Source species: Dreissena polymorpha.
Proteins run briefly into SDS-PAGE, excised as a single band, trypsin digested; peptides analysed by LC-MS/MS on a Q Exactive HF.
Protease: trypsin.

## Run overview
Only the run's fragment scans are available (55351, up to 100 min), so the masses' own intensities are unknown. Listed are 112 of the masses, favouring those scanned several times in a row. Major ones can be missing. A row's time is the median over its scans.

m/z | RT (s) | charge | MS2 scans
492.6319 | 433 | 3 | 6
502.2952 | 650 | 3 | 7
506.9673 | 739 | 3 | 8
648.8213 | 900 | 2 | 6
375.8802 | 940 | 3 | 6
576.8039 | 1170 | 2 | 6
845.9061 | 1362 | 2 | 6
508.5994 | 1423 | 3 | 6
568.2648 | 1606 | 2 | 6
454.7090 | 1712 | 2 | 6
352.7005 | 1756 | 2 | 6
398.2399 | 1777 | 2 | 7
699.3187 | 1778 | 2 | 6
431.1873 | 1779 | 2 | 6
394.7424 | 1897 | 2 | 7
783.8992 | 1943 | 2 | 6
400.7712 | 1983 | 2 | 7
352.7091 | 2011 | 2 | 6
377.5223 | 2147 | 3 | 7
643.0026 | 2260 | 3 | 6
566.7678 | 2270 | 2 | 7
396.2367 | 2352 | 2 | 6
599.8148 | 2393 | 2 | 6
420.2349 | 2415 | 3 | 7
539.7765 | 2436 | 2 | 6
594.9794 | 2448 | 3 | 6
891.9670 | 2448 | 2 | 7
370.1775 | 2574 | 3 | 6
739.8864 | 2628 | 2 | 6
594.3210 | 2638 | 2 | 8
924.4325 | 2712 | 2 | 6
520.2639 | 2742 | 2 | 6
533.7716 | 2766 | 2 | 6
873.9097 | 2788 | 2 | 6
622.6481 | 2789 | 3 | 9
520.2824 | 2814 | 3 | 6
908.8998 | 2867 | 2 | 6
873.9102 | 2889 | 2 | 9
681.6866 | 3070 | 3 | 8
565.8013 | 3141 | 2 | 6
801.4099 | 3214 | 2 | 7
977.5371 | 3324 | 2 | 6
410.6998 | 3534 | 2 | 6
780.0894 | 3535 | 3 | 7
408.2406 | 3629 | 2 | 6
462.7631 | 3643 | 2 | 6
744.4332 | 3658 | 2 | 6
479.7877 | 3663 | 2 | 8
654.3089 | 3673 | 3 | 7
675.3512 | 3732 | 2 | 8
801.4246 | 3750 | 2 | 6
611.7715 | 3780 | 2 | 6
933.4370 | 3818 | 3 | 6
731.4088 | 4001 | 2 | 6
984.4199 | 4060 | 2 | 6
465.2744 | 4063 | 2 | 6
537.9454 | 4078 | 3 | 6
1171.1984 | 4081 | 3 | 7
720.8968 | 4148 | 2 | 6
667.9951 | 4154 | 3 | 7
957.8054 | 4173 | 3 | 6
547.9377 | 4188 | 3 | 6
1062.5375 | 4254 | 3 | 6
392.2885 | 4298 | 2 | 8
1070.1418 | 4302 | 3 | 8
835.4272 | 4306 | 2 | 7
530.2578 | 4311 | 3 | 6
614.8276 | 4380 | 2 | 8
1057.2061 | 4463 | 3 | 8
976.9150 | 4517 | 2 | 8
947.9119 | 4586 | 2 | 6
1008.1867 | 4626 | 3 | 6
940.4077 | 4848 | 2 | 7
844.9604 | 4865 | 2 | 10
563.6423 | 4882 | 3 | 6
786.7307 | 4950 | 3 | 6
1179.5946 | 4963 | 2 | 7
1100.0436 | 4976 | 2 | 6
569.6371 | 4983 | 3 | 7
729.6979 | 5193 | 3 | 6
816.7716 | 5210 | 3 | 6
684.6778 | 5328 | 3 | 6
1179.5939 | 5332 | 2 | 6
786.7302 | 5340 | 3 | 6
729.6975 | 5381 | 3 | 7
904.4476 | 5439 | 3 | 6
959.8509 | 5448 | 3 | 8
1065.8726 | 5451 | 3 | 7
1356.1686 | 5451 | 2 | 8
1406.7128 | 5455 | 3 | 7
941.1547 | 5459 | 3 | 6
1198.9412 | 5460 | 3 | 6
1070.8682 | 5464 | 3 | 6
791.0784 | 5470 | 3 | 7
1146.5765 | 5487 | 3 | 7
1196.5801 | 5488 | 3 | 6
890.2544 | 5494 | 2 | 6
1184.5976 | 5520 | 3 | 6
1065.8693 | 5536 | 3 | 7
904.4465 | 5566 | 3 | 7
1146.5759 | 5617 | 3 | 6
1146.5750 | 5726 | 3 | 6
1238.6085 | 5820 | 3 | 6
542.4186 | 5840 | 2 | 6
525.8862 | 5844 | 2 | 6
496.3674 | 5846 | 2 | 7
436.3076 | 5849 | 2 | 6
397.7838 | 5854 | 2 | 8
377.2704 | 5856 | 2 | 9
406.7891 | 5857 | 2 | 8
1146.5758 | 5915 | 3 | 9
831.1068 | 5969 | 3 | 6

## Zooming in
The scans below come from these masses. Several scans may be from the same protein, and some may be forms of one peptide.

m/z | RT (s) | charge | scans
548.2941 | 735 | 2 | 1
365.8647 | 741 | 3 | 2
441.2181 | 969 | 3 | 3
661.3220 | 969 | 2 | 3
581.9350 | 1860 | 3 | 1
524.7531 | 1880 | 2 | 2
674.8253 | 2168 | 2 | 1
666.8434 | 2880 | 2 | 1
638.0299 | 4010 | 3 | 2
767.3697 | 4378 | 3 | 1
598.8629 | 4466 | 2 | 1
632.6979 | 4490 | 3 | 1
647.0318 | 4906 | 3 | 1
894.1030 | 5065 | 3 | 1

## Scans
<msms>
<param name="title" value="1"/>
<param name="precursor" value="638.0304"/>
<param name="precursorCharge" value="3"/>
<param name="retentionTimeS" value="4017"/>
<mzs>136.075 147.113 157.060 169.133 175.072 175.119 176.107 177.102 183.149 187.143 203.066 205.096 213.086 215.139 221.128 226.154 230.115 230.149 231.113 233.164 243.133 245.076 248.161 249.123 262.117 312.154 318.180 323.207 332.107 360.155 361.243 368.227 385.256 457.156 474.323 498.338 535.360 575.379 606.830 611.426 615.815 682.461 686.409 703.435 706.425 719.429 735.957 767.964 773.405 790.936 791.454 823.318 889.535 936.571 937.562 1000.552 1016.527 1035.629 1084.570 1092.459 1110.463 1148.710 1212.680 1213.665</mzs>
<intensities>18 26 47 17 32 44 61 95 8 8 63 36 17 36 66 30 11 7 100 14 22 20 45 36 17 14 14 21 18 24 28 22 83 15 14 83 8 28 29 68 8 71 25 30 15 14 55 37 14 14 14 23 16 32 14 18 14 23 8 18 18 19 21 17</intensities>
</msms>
Marked peaks:
mz,ion
175.119,y1+ +R
385.256,y3+ +PL
498.338,y4+ +L
611.426,y5+ +L
682.461,y6+ +A
1000.552,y9+ +GNM(ox)
719.429,y13++
767.964,y14++ +P
249.123,b2+ +FT
615.815,b11++
368.227,y3-NH3+
1035.629,y10-CH4SO+
1148.710,y11-CH4SO+
735.957,y14-CH4SO++
231.113,b2-H2O+
360.155,b3-H2O+
221.128,a2+
323.207,int. PPK
535.360,int. PPKLV
Plausible peptides:
- FTEPPKLVGNM(ox)ALLPLR, probability 0.99
Another precursor seems to contribute: SDEYGRDLSSVQTLLTK/3 at m/z 637.99, with y1+ 147.113, b2+ 203.066, y2+ 248.161, b3+ 332.107, y3+ 361.243, y5+ 575.379, y6+ 703.435, b7+ 823.318, y8+ 889.535, b10+ 1110.463

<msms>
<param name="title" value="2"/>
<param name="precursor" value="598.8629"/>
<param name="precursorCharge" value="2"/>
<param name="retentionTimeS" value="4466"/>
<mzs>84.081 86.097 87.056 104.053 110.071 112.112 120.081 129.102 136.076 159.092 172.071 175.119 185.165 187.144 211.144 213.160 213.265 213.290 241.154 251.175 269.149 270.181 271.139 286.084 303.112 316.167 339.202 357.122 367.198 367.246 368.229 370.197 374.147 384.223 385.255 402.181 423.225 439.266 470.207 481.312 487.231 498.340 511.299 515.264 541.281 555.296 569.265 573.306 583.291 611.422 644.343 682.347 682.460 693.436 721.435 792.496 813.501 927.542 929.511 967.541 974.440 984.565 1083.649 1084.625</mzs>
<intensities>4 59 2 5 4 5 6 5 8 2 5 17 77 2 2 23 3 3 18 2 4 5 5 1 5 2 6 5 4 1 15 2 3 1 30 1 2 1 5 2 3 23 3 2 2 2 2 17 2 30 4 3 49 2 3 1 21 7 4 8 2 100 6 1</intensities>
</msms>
Relative to scan 1, the neutral mass is about 715.36 Da lighter. Recurring here: scan 1's y1+, y3+, y4+, y5+ and y6+.
Marked peaks:
mz,ion
175.119,y1+ +R
385.255,y3+ +PL
498.340,y4+ +L
611.422,y5+ +L
682.460,y6+ +A
813.501,y7+ +M
927.542,y8+ +N
984.565,y9+ +G
213.160,b2+ +LV
270.181,b3+ +G
384.223,b4+ +N
515.264,b5+ +M
367.246,y3-H2O+
368.229,y3-NH3+
481.312,y4-NH3+
967.541,y9-NH3+
367.198,b4-NH3+
185.165,a2+
172.071,int. GN
211.144,int. LP
271.139,int. VGN
303.112,int. GNM
316.167,int. MAL
374.147,int. GNMA
402.181,int. VGNM
86.097,immonium L/I
87.056,immonium N
104.053,immonium M
Plausible peptides:
- LVGNMALLPLR, probability 0.99

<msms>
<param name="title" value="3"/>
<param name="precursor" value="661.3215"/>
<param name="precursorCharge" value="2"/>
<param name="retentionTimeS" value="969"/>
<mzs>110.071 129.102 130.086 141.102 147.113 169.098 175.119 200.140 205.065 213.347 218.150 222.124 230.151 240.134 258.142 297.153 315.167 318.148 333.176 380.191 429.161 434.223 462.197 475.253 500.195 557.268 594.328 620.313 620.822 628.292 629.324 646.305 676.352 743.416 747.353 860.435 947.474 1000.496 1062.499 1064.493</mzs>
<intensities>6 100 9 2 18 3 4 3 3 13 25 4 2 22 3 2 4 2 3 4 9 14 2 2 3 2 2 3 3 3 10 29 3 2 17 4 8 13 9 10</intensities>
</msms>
Marked peaks:
mz,ion
147.113,y1+ +K
218.150,y2+ +A
333.176,y3+ +D
434.223,y4+ +T
646.305,y6+ +PD
747.353,y7+ +T
860.435,y8+ +I
1064.493,y10+ +GM(ox)
258.142,b2+ +EK
315.167,b3+ +G
462.197,b4+ +M(ox)
129.102,y1-H2O+
130.086,y1-NH3+
200.140,y2-H2O+
628.292,y6-H2O+
1000.496,y10-CH4SO+
240.134,b2-H2O+
297.153,b3-H2O+
557.268,b5-H2O+
230.151,a2+
205.065,int. GM(ox)
318.148,int. GM(ox)I
429.161,int. PDTD
500.195,int. PDTDA
Plausible peptides:
- EKGM(ox)ITPDTDAK, probability 0.99

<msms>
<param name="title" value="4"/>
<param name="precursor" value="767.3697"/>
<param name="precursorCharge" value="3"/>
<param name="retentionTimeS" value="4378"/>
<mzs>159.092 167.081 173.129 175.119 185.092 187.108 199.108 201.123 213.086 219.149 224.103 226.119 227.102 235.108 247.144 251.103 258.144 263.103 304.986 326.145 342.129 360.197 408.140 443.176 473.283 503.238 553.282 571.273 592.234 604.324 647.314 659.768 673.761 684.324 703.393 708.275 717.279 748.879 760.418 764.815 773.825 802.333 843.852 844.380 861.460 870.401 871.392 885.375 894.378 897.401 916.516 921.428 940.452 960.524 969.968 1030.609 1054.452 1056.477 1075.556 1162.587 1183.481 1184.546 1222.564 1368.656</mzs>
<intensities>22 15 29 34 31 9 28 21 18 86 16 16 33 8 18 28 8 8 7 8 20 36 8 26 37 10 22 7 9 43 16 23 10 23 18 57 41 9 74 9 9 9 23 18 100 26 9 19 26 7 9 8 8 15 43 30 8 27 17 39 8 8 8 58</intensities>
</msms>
Marked peaks:
mz,ion
553.282,y4+
684.324,y5+ +M
870.401,y6+ +W
1056.477,y7+ +W
1368.656,y10+ +PSK
748.879,y11++ +K
921.428,y14++ +ETD
969.968,y15++ +P
247.144,b2+ +VF
219.149,a2+
342.129,int. DPE
443.176,int. DPET
571.273,int. PETDK
159.092,immonium W
Plausible peptides:
- VFDPETDKPSKWWMC(cam)FVK, probability 0.99

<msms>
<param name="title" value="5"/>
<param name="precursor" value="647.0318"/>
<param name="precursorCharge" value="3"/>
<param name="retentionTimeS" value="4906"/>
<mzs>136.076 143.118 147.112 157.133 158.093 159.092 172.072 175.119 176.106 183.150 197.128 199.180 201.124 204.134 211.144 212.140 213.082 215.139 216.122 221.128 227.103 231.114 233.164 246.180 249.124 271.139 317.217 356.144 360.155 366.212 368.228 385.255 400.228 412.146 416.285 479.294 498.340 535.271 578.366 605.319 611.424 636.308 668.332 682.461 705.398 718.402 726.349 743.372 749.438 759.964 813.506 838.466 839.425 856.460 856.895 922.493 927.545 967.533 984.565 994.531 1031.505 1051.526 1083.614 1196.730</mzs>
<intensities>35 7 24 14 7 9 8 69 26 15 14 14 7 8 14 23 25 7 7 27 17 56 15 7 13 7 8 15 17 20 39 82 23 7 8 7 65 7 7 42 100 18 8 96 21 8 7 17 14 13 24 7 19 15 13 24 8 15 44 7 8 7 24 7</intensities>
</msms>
Against scan 1, this peptide measures about 27.00 Da heavier. Shared peaks include scan 1's b2+, y1+, y3+, y4+, y5+ and y6+.
Marked peaks:
mz,ion
175.119,y1+ +R
385.255,y3+ +PL
498.340,y4+ +L
611.424,y5+ +L
682.461,y6+ +A
813.506,y7+ +M
927.545,y8+ +N
984.565,y9+ +G
249.124,b2+ +FT
743.372,b6+
856.460,b7+ +L
158.093,y1-NH3+
368.228,y3-NH3+
967.533,y9-NH3+
231.114,b2-H2O+
360.155,b3-H2O+
726.349,b6-NH3+
839.425,b7-NH3+
994.531,b9-H2O+
221.128,a2+
172.072,int. GN
183.150,int. LP-CO
211.144,int. LP
227.103,int. EP
271.139,int. VGN
366.212,int. PPK(carb)
479.294,int. PPK(carb)L
578.366,int. PPK(carb)LV
Plausible peptides:
- FTEPPK(carb)LVGNMALLPLR, probability 0.90

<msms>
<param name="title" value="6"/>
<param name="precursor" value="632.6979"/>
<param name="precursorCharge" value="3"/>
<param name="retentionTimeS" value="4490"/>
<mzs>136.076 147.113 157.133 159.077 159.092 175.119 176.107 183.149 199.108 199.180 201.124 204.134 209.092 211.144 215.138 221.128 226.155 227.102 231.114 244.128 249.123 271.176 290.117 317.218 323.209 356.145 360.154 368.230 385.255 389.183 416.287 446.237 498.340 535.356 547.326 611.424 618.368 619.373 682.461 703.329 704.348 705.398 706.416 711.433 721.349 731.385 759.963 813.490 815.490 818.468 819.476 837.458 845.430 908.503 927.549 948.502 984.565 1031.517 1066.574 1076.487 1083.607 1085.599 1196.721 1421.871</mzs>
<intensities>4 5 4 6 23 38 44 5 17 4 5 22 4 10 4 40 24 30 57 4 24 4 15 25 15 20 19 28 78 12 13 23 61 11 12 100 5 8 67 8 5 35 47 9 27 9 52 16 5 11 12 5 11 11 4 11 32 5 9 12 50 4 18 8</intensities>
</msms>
Compared with scan 1, this peptide measures about 16.00 Da lighter. Shared peaks include that scan's b2+, y1+, y3+, y4+, y5+ and y6+. Moved by the same mass, divided by the ion's charge: scan 1's y9+ to 984.565, y13++ to 711.433, y14++ to 759.963.
Marked peaks:
mz,ion
175.119,y1+ +R
385.255,y3+ +PL
498.340,y4+ +L
611.424,y5+ +L
682.461,y6+ +A
927.549,y8+ +NM
984.565,y9+ +G
1196.721,y11+ +LV
1421.871,y13+ +PK
711.433,y13++
759.963,y14++ +P
249.123,b2+ +FT
271.176,y2-NH3+
368.230,y3-NH3+
231.114,b2-H2O+
360.154,b3-H2O+
221.128,a2+
183.149,int. LP-CO
199.108,int. EP-CO
209.092,int. EP-H2O
211.144,int. LP
226.155,int. PK
227.102,int. EP
323.209,int. PPK
535.356,int. PPKLV
Plausible peptides:
- FTEPPKLVGNMALLPLR, probability 0.99
Another precursor seems to contribute: GTDKTFAPEEISAMVLGK/3 at m/z 631.99, with y1+ 147.113, b2+ 159.077, y2+ 204.134, y3+ 317.218, y4+ 416.287, y5+ 547.326, y6+ 618.368, y7+ 705.398, b7+ 721.349, b10+ 1076.487

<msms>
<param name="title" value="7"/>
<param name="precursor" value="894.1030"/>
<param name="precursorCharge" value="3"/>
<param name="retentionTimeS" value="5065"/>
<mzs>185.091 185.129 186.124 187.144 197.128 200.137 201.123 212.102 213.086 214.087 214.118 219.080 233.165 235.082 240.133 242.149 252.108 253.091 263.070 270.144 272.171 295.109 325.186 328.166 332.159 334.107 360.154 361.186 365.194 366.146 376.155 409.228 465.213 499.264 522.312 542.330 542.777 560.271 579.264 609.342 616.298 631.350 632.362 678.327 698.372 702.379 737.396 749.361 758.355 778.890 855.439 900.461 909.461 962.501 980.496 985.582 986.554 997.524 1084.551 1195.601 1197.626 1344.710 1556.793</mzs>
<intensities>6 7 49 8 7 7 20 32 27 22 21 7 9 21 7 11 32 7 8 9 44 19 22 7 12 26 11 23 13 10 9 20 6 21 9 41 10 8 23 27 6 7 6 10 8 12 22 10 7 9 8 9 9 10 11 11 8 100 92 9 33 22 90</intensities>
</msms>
Marked peaks:
mz,ion
272.171,y2+ +PR
409.228,y3+ +H
522.312,y4+ +I
609.342,y5+ +S
737.396,y6+ +Q
900.461,y7+ +Y
997.524,y8+ +P
499.264,y8++
1084.551,y9+ +S
542.777,y9++
1197.626,y10+ +L
1344.710,y11+ +F
1556.793,y13+ +PD
778.890,y13++
214.118,b2+ +NV
361.186,b3+ +F
579.264,b5+ +M(ox)A
678.327,b6+ +V
749.361,b7+ +A
980.496,y8-NH3+
186.124,a2+
185.091,int. SP
201.123,int. LS
213.086,int. PD
219.080,int. M(ox)A
242.149,int. AVA
263.070,int. M(ox)D
295.109,int. FM(ox)
334.107,int. AM(ox)D
360.154,int. PDF
366.146,int. FM(ox)A
376.155,int. M(ox)DL
465.213,int. VFM(ox)A
560.271,int. PDFLS
Plausible peptides:
- NVFM(ox)AVAM(ox)DLPDFLSPYQSIHPR, probability 0.99

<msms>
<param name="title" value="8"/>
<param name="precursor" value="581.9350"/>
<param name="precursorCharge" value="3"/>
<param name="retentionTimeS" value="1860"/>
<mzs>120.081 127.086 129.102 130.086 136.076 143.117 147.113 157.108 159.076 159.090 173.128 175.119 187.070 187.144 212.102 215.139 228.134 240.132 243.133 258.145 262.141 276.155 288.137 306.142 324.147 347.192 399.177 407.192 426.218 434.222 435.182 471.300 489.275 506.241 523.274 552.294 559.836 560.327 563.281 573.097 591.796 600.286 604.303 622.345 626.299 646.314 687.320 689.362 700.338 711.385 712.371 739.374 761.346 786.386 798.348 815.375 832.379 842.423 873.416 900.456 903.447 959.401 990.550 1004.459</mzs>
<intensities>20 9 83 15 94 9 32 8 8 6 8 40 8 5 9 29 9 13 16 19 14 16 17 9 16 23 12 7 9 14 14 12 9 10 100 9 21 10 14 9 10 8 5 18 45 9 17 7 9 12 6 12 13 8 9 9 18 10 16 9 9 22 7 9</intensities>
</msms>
Marked peaks:
mz,ion
175.119,y1+ +R
426.218,y3+ +NH
523.274,y4+ +P
262.141,y4++
622.345,y5+ +V
842.423,y7+ +GY
324.147,b2+ +WH
959.401,b8+
157.108,y1-H2O+
506.241,y4-NH3+
435.182,b3-NH3+
136.076,immonium Y
159.090,immonium W
Plausible peptides:
- WHQTADYGYVPNHR, probability 0.90

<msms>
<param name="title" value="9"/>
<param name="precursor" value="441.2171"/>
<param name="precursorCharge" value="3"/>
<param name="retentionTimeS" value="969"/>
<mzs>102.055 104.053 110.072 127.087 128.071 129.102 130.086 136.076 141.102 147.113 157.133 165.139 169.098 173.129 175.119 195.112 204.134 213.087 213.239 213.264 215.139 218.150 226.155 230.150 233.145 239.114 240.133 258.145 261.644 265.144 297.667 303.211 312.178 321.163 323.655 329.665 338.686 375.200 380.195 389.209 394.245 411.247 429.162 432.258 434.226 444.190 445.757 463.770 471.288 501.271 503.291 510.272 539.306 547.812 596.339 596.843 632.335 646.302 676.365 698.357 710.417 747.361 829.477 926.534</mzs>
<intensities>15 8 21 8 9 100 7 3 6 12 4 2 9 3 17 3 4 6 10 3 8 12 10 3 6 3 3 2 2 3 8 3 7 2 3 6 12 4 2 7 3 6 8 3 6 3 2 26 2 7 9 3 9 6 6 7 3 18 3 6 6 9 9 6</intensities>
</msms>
The same neutral mass as scan 3, at another charge and at about the same time. Shared peaks include scan 3's b2+, y1+, y2+, y4+ and y6+.
Marked peaks:
mz,ion
147.113,y1+ +K
218.150,y2+ +A
434.226,y4+ +TD
646.302,y6+ +PD
323.655,y6++
258.145,b2+ +EK
129.102,y1-H2O+
130.086,y1-NH3+
240.133,b2-H2O+
444.190,b4-H2O+
329.665,b6-H2O++
102.055,a1+
230.150,a2+
429.162,int. PDTD
104.053,immonium M
Plausible peptides:
- EKGM(ox)ITPDTDAK, probability 0.99
Another precursor seems to contribute: MKDSLDEAERK/3 at m/z 441.22, with y3+ 432.258, y4+ 503.291, y5+ 632.335, y6+ 747.361

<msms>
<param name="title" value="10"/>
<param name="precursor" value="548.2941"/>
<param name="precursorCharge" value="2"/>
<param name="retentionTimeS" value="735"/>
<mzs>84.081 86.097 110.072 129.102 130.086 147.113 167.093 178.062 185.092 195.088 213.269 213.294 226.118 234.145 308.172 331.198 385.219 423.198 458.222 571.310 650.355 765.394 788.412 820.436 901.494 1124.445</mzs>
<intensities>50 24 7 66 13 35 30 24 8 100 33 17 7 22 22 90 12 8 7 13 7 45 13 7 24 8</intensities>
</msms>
Marked peaks:
mz,ion
147.113,y1+ +K
234.145,y2+ +S
331.198,y3+ +P
788.412,y7+
901.494,y8+ +L
195.088,b2+ +GH
308.172,b3+ +L
423.198,b4+ +D
650.355,b6+ +KV
765.394,b7+ +D
129.102,y1-H2O+
130.086,y1-NH3+
167.093,a2+
185.092,int. PS
458.222,int. DKVD
84.081,immonium K-NH3
86.097,immonium L/I
110.072,immonium H
Plausible peptides:
- GHLDKVDPSK, probability 0.99

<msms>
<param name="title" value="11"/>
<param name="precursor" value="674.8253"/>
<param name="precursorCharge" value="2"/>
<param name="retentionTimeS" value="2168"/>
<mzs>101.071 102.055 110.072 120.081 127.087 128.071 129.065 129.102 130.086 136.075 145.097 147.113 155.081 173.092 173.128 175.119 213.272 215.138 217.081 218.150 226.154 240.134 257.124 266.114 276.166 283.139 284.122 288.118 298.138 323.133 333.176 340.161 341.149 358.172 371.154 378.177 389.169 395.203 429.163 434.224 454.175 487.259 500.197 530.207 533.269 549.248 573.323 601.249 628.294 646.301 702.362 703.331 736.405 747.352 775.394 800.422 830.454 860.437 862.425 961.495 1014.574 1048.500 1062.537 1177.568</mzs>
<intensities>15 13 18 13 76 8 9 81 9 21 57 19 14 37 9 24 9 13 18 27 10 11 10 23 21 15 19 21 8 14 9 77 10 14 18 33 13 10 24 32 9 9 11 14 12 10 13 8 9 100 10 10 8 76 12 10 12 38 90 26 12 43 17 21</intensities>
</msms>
Compared with scan 9, the neutral mass is about 27.01 Da heavier. The peaks in common include scan 9's y1+, y2+, y4+ and y6+.
Marked peaks:
mz,ion
147.113,y1+ +K
218.150,y2+ +A
333.176,y3+ +D
434.224,y4+ +T
549.248,y5+ +D
646.301,y6+ +P
747.352,y7+ +T
860.437,y8+ +I
1048.500,y10+ +GM
358.172,b3+ +EK(carb)G
129.102,y1-H2O+
130.086,y1-NH3+
628.294,y6-H2O+
283.139,b2-H2O+
284.122,b2-NH3+
340.161,b3-H2O+
341.149,b3-NH3+
102.055,a1+
288.118,int. TDA
429.163,int. PDTD
500.197,int. PDTDA
Plausible peptides:
- EK(carb)GMITPDTDAK, probability 0.90

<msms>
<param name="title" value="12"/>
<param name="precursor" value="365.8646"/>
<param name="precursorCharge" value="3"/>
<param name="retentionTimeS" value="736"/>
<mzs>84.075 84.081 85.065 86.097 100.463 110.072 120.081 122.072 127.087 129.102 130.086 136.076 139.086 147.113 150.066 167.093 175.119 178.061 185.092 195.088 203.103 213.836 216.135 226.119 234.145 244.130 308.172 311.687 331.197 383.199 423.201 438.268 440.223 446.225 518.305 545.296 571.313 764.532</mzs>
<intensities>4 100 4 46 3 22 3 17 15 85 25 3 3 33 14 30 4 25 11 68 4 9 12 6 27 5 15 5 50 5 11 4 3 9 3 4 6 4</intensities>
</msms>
The same neutral mass as scan 10, in a different charge state and at about the same time. Shared peaks include scan 10's b2+, b3+, b4+, y1+, y2+ and y3+.
Marked peaks:
mz,ion
147.113,y1+ +K
234.145,y2+ +S
331.197,y3+ +P
446.225,y4+ +D
545.296,y5+ +V
195.088,b2+ +GH
308.172,b3+ +L
423.201,b4+ +D
383.199,b7++ +KVD
129.102,y1-H2O+
130.086,y1-NH3+
216.135,y2-H2O+
167.093,a2+
185.092,int. PS
244.130,int. DK
84.081,immonium K-NH3
86.097,immonium L/I
110.072,immonium H
Plausible peptides:
- GHLDKVDPSK, probability 0.99

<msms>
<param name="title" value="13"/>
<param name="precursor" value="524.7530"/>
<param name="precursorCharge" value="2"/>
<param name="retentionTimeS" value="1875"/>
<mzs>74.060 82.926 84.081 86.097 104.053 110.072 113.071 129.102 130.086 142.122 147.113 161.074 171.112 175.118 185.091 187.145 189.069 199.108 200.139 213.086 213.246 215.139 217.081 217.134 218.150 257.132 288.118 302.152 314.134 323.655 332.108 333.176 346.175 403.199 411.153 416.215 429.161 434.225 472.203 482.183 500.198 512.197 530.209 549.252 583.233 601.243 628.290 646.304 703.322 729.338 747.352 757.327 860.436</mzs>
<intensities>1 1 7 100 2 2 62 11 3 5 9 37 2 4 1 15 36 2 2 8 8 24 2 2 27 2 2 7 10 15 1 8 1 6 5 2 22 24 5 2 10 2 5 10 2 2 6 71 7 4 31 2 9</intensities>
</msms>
Relative to scan 3, this peptide measures about 273.14 Da lighter. Shared peaks include that scan's y1+, y2+, y3+, y4+, y6+, y7+ and y8+.
Marked peaks:
mz,ion
147.113,y1+ +K
218.150,y2+ +A
333.176,y3+ +D
434.225,y4+ +T
549.252,y5+ +D
646.304,y6+ +P
323.655,y6++
747.352,y7+ +T
860.436,y8+ +I
189.069,b2+ +GM
302.152,b3+ +I
403.199,b4+ +T
129.102,y1-H2O+
130.086,y1-NH3+
200.139,y2-H2O+
416.215,y4-H2O+
628.290,y6-H2O+
729.338,y7-H2O+
161.074,a2+
171.112,int. TP-CO
185.091,int. PD-CO
187.145,int. IT-CO
199.108,int. TP
213.086,int. PD
215.139,int. IT
217.081,int. DT
288.118,int. TDA
314.134,int. TPD
332.108,int. DTD
429.161,int. PDTD
500.198,int. PDTDA
74.060,immonium T
84.081,immonium K-NH3
86.097,immonium L/I
104.053,immonium M
Plausible peptides:
- GMITPDTDAK, probability 0.99

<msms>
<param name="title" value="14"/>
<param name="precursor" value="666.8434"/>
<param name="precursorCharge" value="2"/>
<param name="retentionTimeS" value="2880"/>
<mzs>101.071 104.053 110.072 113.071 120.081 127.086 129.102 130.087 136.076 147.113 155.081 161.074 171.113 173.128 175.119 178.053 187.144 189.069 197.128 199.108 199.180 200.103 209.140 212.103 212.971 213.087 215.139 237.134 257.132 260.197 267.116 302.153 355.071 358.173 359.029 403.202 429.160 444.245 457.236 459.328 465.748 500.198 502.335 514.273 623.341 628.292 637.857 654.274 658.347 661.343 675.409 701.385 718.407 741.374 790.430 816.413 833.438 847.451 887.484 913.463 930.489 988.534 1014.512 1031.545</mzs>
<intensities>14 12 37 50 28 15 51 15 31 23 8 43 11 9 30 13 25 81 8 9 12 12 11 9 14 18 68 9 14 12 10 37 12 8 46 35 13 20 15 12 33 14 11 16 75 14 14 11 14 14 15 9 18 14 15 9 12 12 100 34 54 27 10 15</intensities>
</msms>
Against scan 13, this peptide measures about 284.18 Da heavier. The peaks in common include scan 13's b2+, b3+, b4+ and y1+. Moved by the same mass, divided by the ion's charge: that scan's y2+ to 502.335 (y4+ here), y4+ to 718.407 (y6+ here), y5+ to 833.438 (y7+ here), y6+ to 930.489 (y8+ here), y6++ to 465.748 (y8++ here).
Marked peaks:
mz,ion
147.113,y1+ +K
260.197,y2+ +L
502.335,y4+ +AK(carb)
718.407,y6+ +TD
833.438,y7+ +D
930.489,y8+ +P
465.748,y8++
1031.545,y9+ +T
189.069,b2+ +GM
302.153,b3+ +I
403.202,b4+ +T
129.102,y1-H2O+
130.087,y1-NH3+
701.385,y6-NH3+
816.413,y7-NH3+
913.463,y8-NH3+
457.236,y8-NH3++
1014.512,y9-NH3+
161.074,a2+
358.173,int. DAK(carb)
429.160,int. PDTD
500.198,int. PDTDA
104.053,immonium M
Plausible peptides:
- GMITPDTDAK(carb)LK, probability 0.90

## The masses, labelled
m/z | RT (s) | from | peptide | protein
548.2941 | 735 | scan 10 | GHLDKVDPSK | ATP synthase alpha subunit C-terminal domain-containing protein (A0A9D4KHR7)
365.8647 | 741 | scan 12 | GHLDKVDPSK | ATP synthase alpha subunit C-terminal domain-containing protein (A0A9D4KHR7)
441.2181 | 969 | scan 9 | EKGM(ox)ITPDTDAK | ATP synthase alpha subunit C-terminal domain-containing protein (A0A9D4KHR7)
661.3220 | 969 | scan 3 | EKGM(ox)ITPDTDAK | ATP synthase alpha subunit C-terminal domain-containing protein (A0A9D4KHR7)
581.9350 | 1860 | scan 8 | WHQTADYGYVPNHR | Sialate O-acetylesterase domain-containing protein (A0A9D4N0D6)
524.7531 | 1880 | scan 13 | GMITPDTDAK | ATP synthase alpha subunit C-terminal domain-containing protein (A0A9D4KHR7)
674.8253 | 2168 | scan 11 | EK(carb)GMITPDTDAK | ATP synthase alpha subunit C-terminal domain-containing protein (A0A9D4KHR7)
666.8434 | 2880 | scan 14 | GMITPDTDAK(carb)LK | ATP synthase alpha subunit C-terminal domain-containing protein (A0A9D4KHR7)
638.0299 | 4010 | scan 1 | FTEPPKLVGNM(ox)ALLPLR | Actin-related protein 2/3 complex subunit 3 (A0A9D4MYH8)
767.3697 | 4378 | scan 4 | VFDPETDKPSKWWMC(cam)FVK | Actin-related protein 2/3 complex subunit 3 (A0A9D4MYH8)
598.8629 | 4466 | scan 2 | LVGNMALLPLR | Actin-related protein 2/3 complex subunit 3 (A0A9D4MYH8)
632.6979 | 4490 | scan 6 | FTEPPKLVGNMALLPLR | Actin-related protein 2/3 complex subunit 3 (A0A9D4MYH8)
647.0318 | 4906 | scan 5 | FTEPPK(carb)LVGNMALLPLR | Actin-related protein 2/3 complex subunit 3 (A0A9D4MYH8)
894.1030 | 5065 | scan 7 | NVFM(ox)AVAM(ox)DLPDFLSPYQSIHPR | Sialate O-acetylesterase domain-containing protein (A0A9D4N0D6)

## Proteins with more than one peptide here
- Scans 1, 2, 4, 5 and 6: 3 peptides of Actin-related protein 2/3 complex subunit 3 (DPMN_010265, A0A9D4MYH8). These scans cover residues 8-24 and 147-164 of its 177 residues.
- Scans 3, 9, 10, 11, 12, 13 and 14: 4 peptides of ATP synthase alpha subunit C-terminal domain-containing protein (DPMN_112918, A0A9D4KHR7). These scans cover residues 16-25 and 50-63 of its 77 residues.
- Scans 7 and 8: 2 peptides of Sialate O-acetylesterase domain-containing protein (DPMN_009845, A0A9D4N0D6). These scans cover residues 357-370 and 373-395 of its 555 residues.